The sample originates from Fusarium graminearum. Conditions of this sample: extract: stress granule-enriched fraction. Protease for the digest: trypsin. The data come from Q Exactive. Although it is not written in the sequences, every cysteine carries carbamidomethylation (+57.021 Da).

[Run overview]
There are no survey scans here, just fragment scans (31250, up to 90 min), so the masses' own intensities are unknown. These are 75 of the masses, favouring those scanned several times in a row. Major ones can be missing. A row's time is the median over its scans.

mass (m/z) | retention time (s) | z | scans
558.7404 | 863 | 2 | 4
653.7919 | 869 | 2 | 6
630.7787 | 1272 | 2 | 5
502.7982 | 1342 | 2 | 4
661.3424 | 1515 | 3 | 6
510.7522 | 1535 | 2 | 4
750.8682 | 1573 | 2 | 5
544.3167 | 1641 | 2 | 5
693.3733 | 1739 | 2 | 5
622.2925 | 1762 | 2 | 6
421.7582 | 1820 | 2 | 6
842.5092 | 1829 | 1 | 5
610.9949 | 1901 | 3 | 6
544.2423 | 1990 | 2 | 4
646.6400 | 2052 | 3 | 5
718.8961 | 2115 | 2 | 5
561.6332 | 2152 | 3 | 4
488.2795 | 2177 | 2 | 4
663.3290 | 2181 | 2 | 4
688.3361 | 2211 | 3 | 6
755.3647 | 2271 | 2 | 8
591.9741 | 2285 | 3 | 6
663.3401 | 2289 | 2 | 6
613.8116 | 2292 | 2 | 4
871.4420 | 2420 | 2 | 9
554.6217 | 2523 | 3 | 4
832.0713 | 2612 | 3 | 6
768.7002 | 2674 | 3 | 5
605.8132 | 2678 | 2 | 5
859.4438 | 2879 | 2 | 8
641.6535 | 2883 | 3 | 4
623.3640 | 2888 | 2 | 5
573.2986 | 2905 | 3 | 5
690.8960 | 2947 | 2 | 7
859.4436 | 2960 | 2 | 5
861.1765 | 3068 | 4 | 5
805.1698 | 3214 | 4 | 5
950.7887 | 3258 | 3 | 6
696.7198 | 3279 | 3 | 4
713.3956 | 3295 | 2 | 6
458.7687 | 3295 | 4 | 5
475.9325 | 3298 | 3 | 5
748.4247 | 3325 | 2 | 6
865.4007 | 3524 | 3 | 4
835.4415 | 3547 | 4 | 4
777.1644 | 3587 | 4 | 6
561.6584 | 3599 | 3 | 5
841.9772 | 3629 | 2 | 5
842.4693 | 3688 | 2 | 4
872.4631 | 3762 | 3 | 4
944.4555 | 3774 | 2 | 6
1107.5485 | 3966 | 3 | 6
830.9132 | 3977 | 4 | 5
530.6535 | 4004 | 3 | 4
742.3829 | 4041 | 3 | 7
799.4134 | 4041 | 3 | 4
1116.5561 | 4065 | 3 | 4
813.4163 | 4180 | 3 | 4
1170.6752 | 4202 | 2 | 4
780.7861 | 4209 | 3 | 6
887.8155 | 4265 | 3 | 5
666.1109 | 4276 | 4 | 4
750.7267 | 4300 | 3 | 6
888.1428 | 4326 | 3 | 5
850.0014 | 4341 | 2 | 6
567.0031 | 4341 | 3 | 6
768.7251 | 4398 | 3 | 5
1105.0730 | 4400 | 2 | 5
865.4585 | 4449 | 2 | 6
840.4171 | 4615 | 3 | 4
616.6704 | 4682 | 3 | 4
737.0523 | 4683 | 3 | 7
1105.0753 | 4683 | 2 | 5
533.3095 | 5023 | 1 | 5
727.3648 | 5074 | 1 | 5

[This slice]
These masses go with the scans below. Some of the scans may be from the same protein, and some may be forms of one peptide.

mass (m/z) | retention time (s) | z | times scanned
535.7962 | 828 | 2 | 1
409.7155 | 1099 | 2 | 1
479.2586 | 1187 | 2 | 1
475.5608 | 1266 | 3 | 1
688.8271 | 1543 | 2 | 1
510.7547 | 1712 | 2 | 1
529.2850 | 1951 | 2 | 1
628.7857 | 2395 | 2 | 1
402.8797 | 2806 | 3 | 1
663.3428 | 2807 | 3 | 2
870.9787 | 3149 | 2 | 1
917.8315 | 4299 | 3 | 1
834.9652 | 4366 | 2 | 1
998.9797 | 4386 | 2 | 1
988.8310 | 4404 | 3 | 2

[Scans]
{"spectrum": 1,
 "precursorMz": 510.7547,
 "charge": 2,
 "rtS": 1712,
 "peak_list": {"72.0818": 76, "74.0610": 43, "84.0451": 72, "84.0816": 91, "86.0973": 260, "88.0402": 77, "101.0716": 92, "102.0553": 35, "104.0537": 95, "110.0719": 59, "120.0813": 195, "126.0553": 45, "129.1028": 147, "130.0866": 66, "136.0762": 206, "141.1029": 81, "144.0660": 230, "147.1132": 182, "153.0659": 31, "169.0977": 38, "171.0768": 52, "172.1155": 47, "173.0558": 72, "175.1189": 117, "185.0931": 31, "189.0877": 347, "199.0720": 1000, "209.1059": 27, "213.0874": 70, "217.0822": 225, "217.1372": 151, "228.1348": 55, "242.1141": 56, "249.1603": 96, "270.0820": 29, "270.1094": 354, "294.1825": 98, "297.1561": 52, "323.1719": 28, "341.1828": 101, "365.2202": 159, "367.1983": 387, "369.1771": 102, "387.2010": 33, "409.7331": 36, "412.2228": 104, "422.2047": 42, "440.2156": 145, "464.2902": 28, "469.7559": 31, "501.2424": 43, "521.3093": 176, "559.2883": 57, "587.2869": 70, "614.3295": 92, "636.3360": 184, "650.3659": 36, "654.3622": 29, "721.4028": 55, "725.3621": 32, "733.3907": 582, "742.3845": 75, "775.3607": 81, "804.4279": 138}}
Annotation: no assignments
Likeliest peptide: not identified

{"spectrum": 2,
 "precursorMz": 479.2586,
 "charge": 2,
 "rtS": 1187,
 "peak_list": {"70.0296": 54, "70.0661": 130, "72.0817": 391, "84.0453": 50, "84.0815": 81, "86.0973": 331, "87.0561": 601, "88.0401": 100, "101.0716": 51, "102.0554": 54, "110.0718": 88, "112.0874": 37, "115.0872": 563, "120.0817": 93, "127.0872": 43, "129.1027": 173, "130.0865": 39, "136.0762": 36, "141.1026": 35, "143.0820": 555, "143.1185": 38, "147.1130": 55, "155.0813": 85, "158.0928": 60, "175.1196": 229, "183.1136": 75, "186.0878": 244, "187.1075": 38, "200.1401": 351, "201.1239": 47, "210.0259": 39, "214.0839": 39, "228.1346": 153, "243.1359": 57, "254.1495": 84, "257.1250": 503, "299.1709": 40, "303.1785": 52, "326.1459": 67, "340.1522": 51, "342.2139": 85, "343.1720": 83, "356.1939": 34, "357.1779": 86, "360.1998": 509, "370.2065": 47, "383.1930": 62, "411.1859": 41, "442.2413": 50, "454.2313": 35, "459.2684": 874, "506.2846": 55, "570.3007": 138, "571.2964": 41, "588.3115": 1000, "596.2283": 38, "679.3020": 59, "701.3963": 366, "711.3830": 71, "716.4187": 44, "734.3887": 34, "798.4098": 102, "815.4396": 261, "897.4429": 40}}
Annotation: y5 at 588.3115; y4 at 459.2684; imm. N at 87.0561; a2 at 115.0872; b2 at 143.0820; y3 at 360.1998; b3 at 257.1250; imm. V at 72.0817; y6 at 701.3963; int. NL-CO at 200.1401; imm. L/I at 86.0973; y7 at 815.4396; int. AN at 186.0878; y1 at 175.1196; int. NL at 228.1346; y5-H2O at 570.3007; y7-NH3 at 798.4098; int. NLE at 357.1779; a4 at 342.2139; y3-NH3 at 343.1720; y1-NH3 at 158.0928; int. LE at 243.1359; imm. E at 102.0554; y2 at 303.1785; imm. Q at 101.0716; imm. E-H2O at 84.0453; y4-NH3 at 442.2413; b4 at 370.2065; int. ANL at 299.1709; imm. R-NH3 at 112.0874
Likeliest peptide: AANLEVGQR
Reliability: 99%

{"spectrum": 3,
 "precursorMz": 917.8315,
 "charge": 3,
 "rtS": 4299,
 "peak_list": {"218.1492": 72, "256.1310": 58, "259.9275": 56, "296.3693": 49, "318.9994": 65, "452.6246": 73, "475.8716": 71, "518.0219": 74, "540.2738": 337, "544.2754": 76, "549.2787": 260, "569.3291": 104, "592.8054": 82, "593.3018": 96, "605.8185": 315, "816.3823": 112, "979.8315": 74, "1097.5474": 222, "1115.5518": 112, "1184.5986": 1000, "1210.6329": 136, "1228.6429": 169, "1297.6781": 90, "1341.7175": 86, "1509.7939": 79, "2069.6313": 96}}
Annotation: y11 at 1184.5986; b12-H2O at 1097.5474; b13 at 1228.6429; b13-H2O at 1210.6329; y7 at 816.3823; b12 at 1115.5518; b6 at 569.3291; y11^2 isotope at 593.3018; y12 at 1297.6781; b14 at 1341.7175; y11^2 at 592.8054; y4 at 544.2754; y2 at 218.1492; int. PSA at 256.1310
Likeliest peptide: SPITGIADTGTTLLLLPSAINSAYYAK
Reliability: 90%

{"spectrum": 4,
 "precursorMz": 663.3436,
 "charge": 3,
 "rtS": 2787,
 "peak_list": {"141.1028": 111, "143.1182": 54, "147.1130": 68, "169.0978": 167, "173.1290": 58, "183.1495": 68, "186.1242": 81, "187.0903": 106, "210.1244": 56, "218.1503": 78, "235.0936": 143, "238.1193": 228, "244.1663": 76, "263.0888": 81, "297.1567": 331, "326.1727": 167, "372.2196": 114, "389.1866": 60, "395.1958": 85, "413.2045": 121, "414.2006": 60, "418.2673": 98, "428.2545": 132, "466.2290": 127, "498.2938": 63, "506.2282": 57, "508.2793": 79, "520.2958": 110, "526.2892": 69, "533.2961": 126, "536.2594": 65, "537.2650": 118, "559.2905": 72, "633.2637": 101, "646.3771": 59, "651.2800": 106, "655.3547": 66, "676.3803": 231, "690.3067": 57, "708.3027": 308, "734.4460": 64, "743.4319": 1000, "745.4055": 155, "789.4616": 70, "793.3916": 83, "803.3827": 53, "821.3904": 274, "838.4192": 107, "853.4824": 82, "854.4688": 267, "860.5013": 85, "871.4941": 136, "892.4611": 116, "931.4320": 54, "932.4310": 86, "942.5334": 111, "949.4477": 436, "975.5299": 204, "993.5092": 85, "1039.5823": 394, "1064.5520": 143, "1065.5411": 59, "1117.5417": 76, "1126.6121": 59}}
Annotation: no assignments
Likeliest peptide: unknown

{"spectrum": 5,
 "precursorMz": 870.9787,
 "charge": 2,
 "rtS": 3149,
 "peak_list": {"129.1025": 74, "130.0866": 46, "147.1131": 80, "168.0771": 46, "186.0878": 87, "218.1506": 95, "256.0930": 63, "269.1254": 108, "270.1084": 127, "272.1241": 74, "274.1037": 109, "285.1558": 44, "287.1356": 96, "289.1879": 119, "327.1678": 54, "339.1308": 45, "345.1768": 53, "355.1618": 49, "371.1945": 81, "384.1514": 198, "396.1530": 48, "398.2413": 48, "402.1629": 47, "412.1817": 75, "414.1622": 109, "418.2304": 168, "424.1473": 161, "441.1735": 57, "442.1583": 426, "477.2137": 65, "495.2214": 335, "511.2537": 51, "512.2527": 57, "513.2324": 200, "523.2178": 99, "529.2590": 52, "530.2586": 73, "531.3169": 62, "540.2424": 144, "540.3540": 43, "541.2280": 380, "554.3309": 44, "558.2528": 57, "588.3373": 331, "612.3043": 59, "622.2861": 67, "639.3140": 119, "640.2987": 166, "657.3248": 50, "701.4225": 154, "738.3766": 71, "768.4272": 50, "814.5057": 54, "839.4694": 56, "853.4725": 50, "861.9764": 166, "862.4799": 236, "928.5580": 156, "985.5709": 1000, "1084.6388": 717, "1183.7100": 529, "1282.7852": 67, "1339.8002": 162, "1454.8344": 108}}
Annotation: y11 at 985.5709; y12 at 1084.6388; y13 at 1183.7100; b5-NH3 at 442.1583; b6-NH3 at 541.2280; y6 at 588.3373; precursor-H2O^2 isotope at 862.4799; b4-H2O at 384.1514; y4 at 418.2304; b7-NH3 at 640.2987; precursor-H2O^2 at 861.9764; y15 at 1339.8002; y10 at 928.5580; y7 at 701.4225; b6-H2O at 540.2424; b3-NH3 at 270.1084; y3 at 289.1879; b7-H2O at 639.3140; int. GTN[+0.9840] at 274.1037; b3-H2O at 269.1254; y16 at 1454.8344; b3 at 287.1356; y2 at 218.1506; b2 at 186.0878; int. N[+0.9840]GVV at 371.1945; y1 at 147.1131; int. N[+0.9840]GV at 272.1241; y1-H2O at 129.1025; a6 at 530.2586; b8-H2O at 738.3766; y14 at 1282.7852; int. GTN[+0.9840]-H2O at 256.0930; y5 at 531.3169; b5-H2O at 441.1735; b6 at 558.2528; y8 at 814.5057; b7 at 657.3248; b4 at 402.1629; y1-NH3 at 130.0866; b2-H2O at 168.0771; int. GGGL at 285.1558
Likeliest peptide: QGTN[+0.9840]GVVVGGGLLGLEAAK
Reliability: 99%

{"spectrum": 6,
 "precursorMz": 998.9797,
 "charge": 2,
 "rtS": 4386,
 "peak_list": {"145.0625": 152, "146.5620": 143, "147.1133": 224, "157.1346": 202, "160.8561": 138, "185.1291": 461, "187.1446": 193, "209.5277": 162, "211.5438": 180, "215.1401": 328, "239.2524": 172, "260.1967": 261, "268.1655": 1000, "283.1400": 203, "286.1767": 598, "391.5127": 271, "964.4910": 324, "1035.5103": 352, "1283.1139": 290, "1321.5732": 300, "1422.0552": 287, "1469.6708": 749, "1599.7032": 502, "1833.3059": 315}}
Annotation: b3-H2O at 268.1655; y13 at 1469.6708; b3 at 286.1767; b2 at 185.1291; int. TL at 215.1401; y8 at 964.4910; y2 at 260.1967; y1 at 147.1133; a2 at 157.1346; int. TL-CO at 187.1446
Likeliest peptide: LATLEGDDFAEEMMAIIK
Reliability: 90%

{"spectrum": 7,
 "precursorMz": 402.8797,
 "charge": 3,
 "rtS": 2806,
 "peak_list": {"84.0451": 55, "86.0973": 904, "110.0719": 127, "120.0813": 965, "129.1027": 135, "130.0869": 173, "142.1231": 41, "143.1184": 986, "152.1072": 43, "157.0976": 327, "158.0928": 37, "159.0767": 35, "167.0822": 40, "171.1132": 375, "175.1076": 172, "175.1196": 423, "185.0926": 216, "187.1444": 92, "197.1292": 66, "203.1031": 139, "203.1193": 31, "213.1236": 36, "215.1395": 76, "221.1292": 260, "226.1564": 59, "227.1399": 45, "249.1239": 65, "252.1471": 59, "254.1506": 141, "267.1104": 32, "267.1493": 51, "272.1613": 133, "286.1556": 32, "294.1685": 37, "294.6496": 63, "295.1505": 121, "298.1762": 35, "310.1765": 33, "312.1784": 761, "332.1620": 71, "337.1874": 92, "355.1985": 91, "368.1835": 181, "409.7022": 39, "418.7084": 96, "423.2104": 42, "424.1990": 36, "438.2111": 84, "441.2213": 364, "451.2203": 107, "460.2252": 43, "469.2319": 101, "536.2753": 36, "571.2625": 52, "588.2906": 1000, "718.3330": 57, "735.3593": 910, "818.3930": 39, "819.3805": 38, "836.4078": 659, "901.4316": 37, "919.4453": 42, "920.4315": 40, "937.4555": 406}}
Annotation: y4 at 588.2906; int. GL-CO at 143.1184; imm. F at 120.0813; y5 at 735.3593; imm. L/I at 86.0973; y2 at 312.1784; y6 at 836.4078; y1 at 175.1196; y7 at 937.4555; int. GL at 171.1132; y3 at 441.2213; b2 at 157.0976; int. TF-CO at 221.1292; int. TT-H2O at 185.0926; y5^2 at 368.1835; int. TT-CO at 175.1076; int. GLT-H2O at 254.1506; int. TT at 203.1031; a2 at 129.1027; int. GLT at 272.1613; imm. H at 110.0719; y2-NH3 at 295.1505; y7^2 at 469.2319; y6^2 at 418.7084; int. LT-CO at 187.1444; int. LT at 215.1395; int. LT-H2O at 197.1292; int. TF at 249.1239; y4^2 at 294.6496; y5-NH3 at 718.3330; imm. E-H2O at 84.0451; y4-NH3 at 571.2625; y7-H2O^2 at 460.2252; y3-H2O at 423.2104; y7-H2O at 919.4453; y7-NH3 at 920.4315; y6-H2O^2 at 409.7022; y6-H2O at 818.3930; y6-NH3 at 819.3805; y1-NH3 at 158.0928; y2-H2O at 294.1685; y3-NH3 at 424.1990; int. EH at 267.1104
Likeliest peptide: VGLTTFFEHR
Reliability: 99%

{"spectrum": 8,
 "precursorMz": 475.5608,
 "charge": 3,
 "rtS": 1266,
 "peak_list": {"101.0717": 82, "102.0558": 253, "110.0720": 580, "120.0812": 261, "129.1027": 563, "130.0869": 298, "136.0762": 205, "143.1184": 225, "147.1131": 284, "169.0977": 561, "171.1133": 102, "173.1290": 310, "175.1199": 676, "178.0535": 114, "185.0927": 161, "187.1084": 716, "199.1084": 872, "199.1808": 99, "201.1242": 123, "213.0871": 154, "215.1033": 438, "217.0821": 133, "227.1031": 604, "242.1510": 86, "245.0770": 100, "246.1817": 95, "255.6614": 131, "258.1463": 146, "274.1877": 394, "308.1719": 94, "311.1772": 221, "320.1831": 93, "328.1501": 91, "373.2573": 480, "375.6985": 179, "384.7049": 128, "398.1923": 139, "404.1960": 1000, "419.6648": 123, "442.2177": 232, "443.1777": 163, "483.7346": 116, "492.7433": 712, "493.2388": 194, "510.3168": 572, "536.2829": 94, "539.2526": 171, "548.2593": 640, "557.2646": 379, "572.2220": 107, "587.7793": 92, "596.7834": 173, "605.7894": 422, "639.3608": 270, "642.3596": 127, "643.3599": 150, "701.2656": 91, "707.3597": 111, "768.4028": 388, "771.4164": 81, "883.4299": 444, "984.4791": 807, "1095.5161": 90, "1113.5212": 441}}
Annotation: y10^3 at 404.1960; int. PE-CO at 199.1084; y8 at 984.4791; a2 at 187.1084; y8^2 at 492.7433; y1 at 175.1199; y9-H2O^2 at 548.2593; int. PE at 227.1031; imm. H at 110.0720; y4 at 510.3168; y3 at 373.2573; y7 at 883.4299; y9 at 1113.5212; b2 at 215.1033; y10^2 at 605.7894; y2 at 274.1877; y6 at 768.4028; y9^2 at 557.2646; y5 at 639.3608; imm. E at 102.0558; y7^2 at 442.2177; y5-H2O^2 at 311.1772; y6-H2O^2 at 375.6985; y10-H2O^2 at 596.7834; int. DPET at 443.1777; int. DP-CO at 185.0927; int. DP at 213.0871; int. TD at 217.0821; y4^2 at 255.6614; y6^2 at 384.7049; y8-H2O^2 at 483.7346; int. PETDE at 572.2220; int. DE at 245.0770; y5^2 at 320.1831; int. PET at 328.1501; int. PETDEE at 701.2656; y9-H2O at 1095.5161
Likeliest peptide: VDPETDEEHVVR
Reliability: 99%

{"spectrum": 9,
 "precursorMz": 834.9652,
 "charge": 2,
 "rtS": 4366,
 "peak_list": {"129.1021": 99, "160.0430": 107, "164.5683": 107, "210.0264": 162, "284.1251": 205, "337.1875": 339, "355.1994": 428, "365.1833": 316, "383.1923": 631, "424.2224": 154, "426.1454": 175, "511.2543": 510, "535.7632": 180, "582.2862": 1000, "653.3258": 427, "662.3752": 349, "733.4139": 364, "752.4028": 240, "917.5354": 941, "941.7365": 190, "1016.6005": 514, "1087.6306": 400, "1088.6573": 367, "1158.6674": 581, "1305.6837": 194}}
Annotation: b6 at 582.2862; y9 at 917.5354; b4 at 383.1923; y12 at 1158.6674; y10 at 1016.6005; b5 at 511.2543; a4 at 355.1994; b7 at 653.3258; y11 at 1087.6306; y7 at 733.4139; y6 at 662.3752; b4-H2O at 365.1833; b8 at 752.4028; b3 at 284.1251; b14-NH3 at 1305.6837; y1-H2O at 129.1021
Likeliest peptide: [-17.0265]-QATVQAAVALATTLAEK
Reliability: 99%

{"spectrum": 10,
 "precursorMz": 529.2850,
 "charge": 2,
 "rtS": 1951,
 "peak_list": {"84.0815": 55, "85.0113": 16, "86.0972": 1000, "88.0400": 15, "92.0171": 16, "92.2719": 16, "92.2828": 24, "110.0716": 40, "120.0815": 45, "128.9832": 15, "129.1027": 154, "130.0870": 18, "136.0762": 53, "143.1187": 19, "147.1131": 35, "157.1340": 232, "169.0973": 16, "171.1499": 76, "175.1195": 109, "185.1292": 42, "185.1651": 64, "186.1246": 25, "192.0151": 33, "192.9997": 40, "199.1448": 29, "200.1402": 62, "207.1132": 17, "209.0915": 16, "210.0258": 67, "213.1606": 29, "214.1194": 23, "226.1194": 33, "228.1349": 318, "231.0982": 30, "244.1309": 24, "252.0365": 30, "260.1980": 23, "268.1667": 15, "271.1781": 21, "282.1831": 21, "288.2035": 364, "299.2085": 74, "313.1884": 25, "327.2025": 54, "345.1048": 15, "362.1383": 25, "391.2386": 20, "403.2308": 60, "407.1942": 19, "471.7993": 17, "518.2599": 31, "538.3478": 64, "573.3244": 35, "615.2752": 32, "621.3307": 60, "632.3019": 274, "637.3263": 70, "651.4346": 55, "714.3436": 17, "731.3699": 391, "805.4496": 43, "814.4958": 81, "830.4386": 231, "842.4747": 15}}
Annotation: imm. L/I at 86.0972; y6 at 731.3699; y2 at 288.2035; b3 at 228.1349; y5 at 632.3019; y7 at 830.4386; y1 at 175.1195; int. VV-CO at 171.1499; a4 at 299.2085; b7-H2O at 637.3263; int. IV-CO at 185.1651; a3 at 200.1402; y3 at 403.2308; b4 at 327.2025; y5-NH3 at 615.2752; y4 at 518.2599; int. VV at 199.1448; int. IV at 213.1606; int. VVN at 313.1884; int. VN-CO at 186.1246; int. VN at 214.1194; y2-NH3 at 271.1781; y6-NH3 at 714.3436; imm. D at 88.0400; int. NDD at 345.1048
Likeliest peptide: GGIVVNDDLR
Reliability: 99%

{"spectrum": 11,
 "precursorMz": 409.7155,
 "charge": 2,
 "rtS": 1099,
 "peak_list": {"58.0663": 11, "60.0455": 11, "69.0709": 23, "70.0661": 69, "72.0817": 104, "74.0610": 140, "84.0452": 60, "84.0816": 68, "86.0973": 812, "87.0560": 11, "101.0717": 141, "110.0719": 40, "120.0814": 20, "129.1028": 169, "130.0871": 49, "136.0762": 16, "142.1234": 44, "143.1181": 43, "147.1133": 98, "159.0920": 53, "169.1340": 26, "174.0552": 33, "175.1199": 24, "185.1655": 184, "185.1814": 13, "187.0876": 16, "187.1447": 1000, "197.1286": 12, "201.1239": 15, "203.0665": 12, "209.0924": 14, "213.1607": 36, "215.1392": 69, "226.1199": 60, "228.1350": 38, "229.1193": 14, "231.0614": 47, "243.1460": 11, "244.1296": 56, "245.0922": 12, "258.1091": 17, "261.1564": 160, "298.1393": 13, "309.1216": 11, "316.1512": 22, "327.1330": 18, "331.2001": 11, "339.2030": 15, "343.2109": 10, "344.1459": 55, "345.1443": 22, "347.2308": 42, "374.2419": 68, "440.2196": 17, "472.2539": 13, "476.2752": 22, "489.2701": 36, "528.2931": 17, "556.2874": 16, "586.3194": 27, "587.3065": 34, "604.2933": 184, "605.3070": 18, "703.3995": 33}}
Annotation: a2 at 187.1447; imm. L/I at 86.0973; y5 at 604.2933; y1-H2O at 129.1028; y2 at 261.1564; a1 at 74.0610; y1 at 147.1133; b2 at 215.1392; y3 at 374.2419; imm. K-NH3 at 84.0816; y2-NH3 at 244.1296; int. IDD at 344.1459; y1-NH3 at 130.0871; int. DD at 231.0614; int. LN at 228.1350; y4 at 489.2701; int. ID-CO at 201.1239; int. ID at 229.1193; b2-H2O at 197.1286; int. DD-CO at 203.0665; y2-H2O at 243.1460; imm. N at 87.0560
Likeliest peptide: TIDDLNK
Reliability: 99%

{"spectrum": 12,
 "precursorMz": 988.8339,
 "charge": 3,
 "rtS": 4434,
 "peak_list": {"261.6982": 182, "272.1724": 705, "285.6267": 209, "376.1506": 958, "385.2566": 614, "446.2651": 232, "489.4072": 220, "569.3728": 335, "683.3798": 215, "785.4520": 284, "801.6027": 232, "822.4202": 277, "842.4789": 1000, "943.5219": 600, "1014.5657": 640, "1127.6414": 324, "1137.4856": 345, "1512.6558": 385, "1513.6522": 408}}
Annotation: y8 at 842.4789; int. PYD at 376.1506; y2 at 272.1724; y10 at 1014.5657; y3 at 385.2566; y9 at 943.5219; b13 isotope at 1513.6522; b13 at 1512.6558; b10 at 1137.4856; y5 at 569.3728; y11 at 1127.6414; y7 at 785.4520
Likeliest peptide: LIECANGESYPYDILVLATGSEAILPR
Reliability: 90%

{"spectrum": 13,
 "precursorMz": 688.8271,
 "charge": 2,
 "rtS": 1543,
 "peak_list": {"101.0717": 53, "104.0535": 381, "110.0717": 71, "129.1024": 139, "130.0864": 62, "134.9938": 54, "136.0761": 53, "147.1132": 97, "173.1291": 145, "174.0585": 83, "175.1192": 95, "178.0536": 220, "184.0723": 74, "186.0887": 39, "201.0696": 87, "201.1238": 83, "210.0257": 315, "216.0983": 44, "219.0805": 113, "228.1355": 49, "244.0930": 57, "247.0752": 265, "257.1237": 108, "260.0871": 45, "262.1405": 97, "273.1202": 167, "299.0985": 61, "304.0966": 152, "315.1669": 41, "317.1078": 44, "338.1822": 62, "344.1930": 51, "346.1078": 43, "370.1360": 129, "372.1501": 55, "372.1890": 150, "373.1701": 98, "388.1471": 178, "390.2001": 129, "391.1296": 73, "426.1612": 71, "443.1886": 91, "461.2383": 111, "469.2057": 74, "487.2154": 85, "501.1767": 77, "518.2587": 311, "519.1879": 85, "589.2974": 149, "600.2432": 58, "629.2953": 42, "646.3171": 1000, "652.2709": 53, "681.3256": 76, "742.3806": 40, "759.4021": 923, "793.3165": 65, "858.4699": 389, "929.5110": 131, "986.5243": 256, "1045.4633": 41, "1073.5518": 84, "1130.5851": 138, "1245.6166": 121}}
Annotation: y7 at 646.3171; y8 at 759.4021; y9 at 858.4699; imm. M at 104.0535; y5 at 518.2587; b2 at 247.0752; y11 at 986.5243; int. GSGA at 273.1202; b3 at 304.0966; y3-H2O at 372.1890; y6 at 589.2974; y1-H2O at 129.1024; y13 at 1130.5851; y10 at 929.5110; y3 at 390.2001; y14 at 1245.6166; a2 at 219.0805; y4 at 461.2383; int. GAQ at 257.1237; y3-NH3 at 373.1701; y1 at 147.1132; y2 at 262.1405; b6 at 519.1879; b6-H2O at 501.1767; b4 at 391.1296; y1-NH3 at 130.0864; b7-H2O at 600.2432; int. QD at 244.0930; int. GAQD at 372.1501; imm. Q at 101.0717; int. GAV at 228.1355; int. DGS at 260.0871; int. SGA at 216.0983; int. DGSG at 317.1078; y7-NH3 at 629.2953; int. SGAV at 315.1669; y8-NH3 at 742.3806; int. GAG at 186.0887
Likeliest peptide: MDGSGAVLGAGAQDK
Reliability: 99%

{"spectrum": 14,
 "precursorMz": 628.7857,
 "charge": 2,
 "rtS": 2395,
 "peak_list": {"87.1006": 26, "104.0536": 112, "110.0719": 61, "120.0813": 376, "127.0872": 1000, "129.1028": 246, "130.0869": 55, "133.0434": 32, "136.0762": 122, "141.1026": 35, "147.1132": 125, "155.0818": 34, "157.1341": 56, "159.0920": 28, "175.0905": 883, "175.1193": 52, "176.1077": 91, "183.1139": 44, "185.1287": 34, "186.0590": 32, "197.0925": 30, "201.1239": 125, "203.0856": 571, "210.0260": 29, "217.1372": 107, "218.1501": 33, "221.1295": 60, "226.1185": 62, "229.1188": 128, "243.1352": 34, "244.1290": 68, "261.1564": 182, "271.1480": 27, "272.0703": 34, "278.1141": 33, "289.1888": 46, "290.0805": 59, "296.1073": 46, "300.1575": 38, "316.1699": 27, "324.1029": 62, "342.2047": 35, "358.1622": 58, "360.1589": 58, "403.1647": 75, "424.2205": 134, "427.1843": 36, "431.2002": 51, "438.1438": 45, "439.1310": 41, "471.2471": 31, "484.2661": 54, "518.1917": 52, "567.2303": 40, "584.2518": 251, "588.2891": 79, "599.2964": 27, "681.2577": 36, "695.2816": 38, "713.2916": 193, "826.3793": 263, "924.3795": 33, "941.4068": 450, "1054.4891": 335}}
Annotation: a2 at 175.0905; b2 at 203.0856; y7 at 941.4068; y8 at 1054.4891; y6 at 826.3793; y4 at 584.2518; y1-H2O at 129.1028; y5 at 713.2916; y2 at 261.1564; y3 at 424.2205; int. LD at 229.1188; y1 at 147.1132; int. LD-CO at 201.1239; imm. Y at 136.0762; imm. M at 104.0536; int. LEC at 403.1647; y2-NH3 at 244.1290; int. CY at 324.1029; int. EC at 290.0805; int. MLD at 360.1589; int. DLE at 358.1622; y1-NH3 at 130.0869; int. DLEC at 518.1917; b4 at 431.2002; int. CY-CO at 296.1073; int. CYN at 438.1438; y4-NH3 at 567.2303; y5-H2O at 695.2816; int. LDL at 342.2047; int. EC-H2O at 272.0703; int. LE at 243.1352; int. YN at 278.1141; y7-NH3 at 924.3795; imm. C(cam) at 133.0434; int. LDLE at 471.2471; b3 at 316.1699
Likeliest peptide: AMLDLECYNK
Reliability: 99%

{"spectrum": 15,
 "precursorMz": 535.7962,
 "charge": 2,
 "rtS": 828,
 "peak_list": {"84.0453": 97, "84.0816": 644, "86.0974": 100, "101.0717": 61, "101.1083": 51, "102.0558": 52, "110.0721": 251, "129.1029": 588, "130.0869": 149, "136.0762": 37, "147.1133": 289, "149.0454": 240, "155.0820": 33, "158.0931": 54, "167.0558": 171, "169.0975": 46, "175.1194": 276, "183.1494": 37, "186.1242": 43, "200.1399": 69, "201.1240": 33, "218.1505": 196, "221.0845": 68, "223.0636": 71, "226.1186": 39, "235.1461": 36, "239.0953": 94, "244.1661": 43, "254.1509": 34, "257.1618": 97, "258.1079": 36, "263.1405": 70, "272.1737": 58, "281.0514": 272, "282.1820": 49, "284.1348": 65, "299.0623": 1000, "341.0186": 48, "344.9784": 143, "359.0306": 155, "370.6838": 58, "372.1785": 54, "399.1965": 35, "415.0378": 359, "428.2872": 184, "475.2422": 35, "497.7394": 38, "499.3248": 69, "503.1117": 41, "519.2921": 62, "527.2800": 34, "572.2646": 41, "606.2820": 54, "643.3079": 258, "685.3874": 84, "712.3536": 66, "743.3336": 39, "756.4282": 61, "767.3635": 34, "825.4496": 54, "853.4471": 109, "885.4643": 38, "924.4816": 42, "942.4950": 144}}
Annotation: imm. K-NH3 at 84.0816; y1-H2O at 129.1029; y1 at 147.1133; b7 at 643.3079; y2 at 218.1505; y4 at 428.2872; y1-NH3 at 130.0869; y10 at 942.4950; b9 at 853.4471; imm. L/I at 86.0974; imm. E-H2O at 84.0453; y7 at 685.3874; y5 at 499.3248; y2-H2O at 200.1399; y8 at 756.4282; b8^2 at 370.6838; a9 at 825.4496; imm. E at 102.0558; a1 at 101.1083; int. APL at 282.1820; b2-NH3 at 169.0975; b2 at 186.1242; b10 at 924.4816; b6 at 572.2646; y9 at 885.4643; int. GEA at 258.1079; precursor-NH3^2 at 527.2800; y2-NH3 at 201.1240
Likeliest peptide: KGEAGEAPLAK
Reliability: 99%

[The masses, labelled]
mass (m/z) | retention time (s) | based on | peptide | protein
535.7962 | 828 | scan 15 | KGEAGEAPLAK | Nitrite reductase [NAD(P)H] (A0A4E9D0G2)
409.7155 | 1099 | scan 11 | TIDDLNK | Nitrite reductase [NAD(P)H] (A0A4E9D0G2)
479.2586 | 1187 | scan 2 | AANLEVGQR | Nitrite reductase [NAD(P)H] (A0A4E9D0G2)
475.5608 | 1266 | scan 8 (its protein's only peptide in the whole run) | VDPETDEEHVVR | Phosphoglycerate mutase (A0A2H3H0U7) (rests on one peptide)
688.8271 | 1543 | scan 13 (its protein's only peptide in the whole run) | MDGSGAVLGAGAQDK | Uncharacterized protein (A0A2H3GW98) (rests on one peptide)
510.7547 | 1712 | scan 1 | not assigned | -
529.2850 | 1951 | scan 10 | GGIVVNDDLR | Nitrite reductase [NAD(P)H] (A0A4E9D0G2)
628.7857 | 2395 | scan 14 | AMLDLECYNK | Nitrite reductase [NAD(P)H] (A0A4E9D0G2)
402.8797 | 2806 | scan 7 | VGLTTFFEHR | Nitrite reductase [NAD(P)H] (A0A4E9D0G2)
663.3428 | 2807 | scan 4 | not assigned | -
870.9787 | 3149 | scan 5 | QGTN[+0.9840]GVVVGGGLLGLEAAK | Nitrite reductase [NAD(P)H] (A0A4E9D0G2)
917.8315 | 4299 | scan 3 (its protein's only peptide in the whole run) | SPITGIADTGTTLLLLPSAINSAYYAK | Peptidase A1 domain-containing protein (A0A4U9EYV1) (rests on one peptide)
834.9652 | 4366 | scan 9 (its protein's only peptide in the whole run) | [-17.0265]-QATVQAAVALATTLAEK | Delta(3,5)-Delta(2,4)-dienoyl-CoA isomerase (A0A2H3H345) (rests on one peptide)
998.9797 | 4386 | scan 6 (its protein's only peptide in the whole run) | LATLEGDDFAEEMMAIIK | DUF5071 domain-containing protein (A0A2H3GSF8) (rests on one peptide)
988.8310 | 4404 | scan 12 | LIECANGESYPYDILVLATGSEAILPR | Nitrite reductase [NAD(P)H] (A0A4E9D0G2)

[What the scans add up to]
- Scans 2, 5, 7, 10, 11, 12, 14 and 15: 8 peptides of Nitrite reductase [NAD(P)H] (FUG_LOCUS751, A0A4E9D0G2, Gibberella zeae). These scans cover residues 52-61, 98-124, 139-145, 154-182, 264-282 and 1033-1043 of its 1089 residues.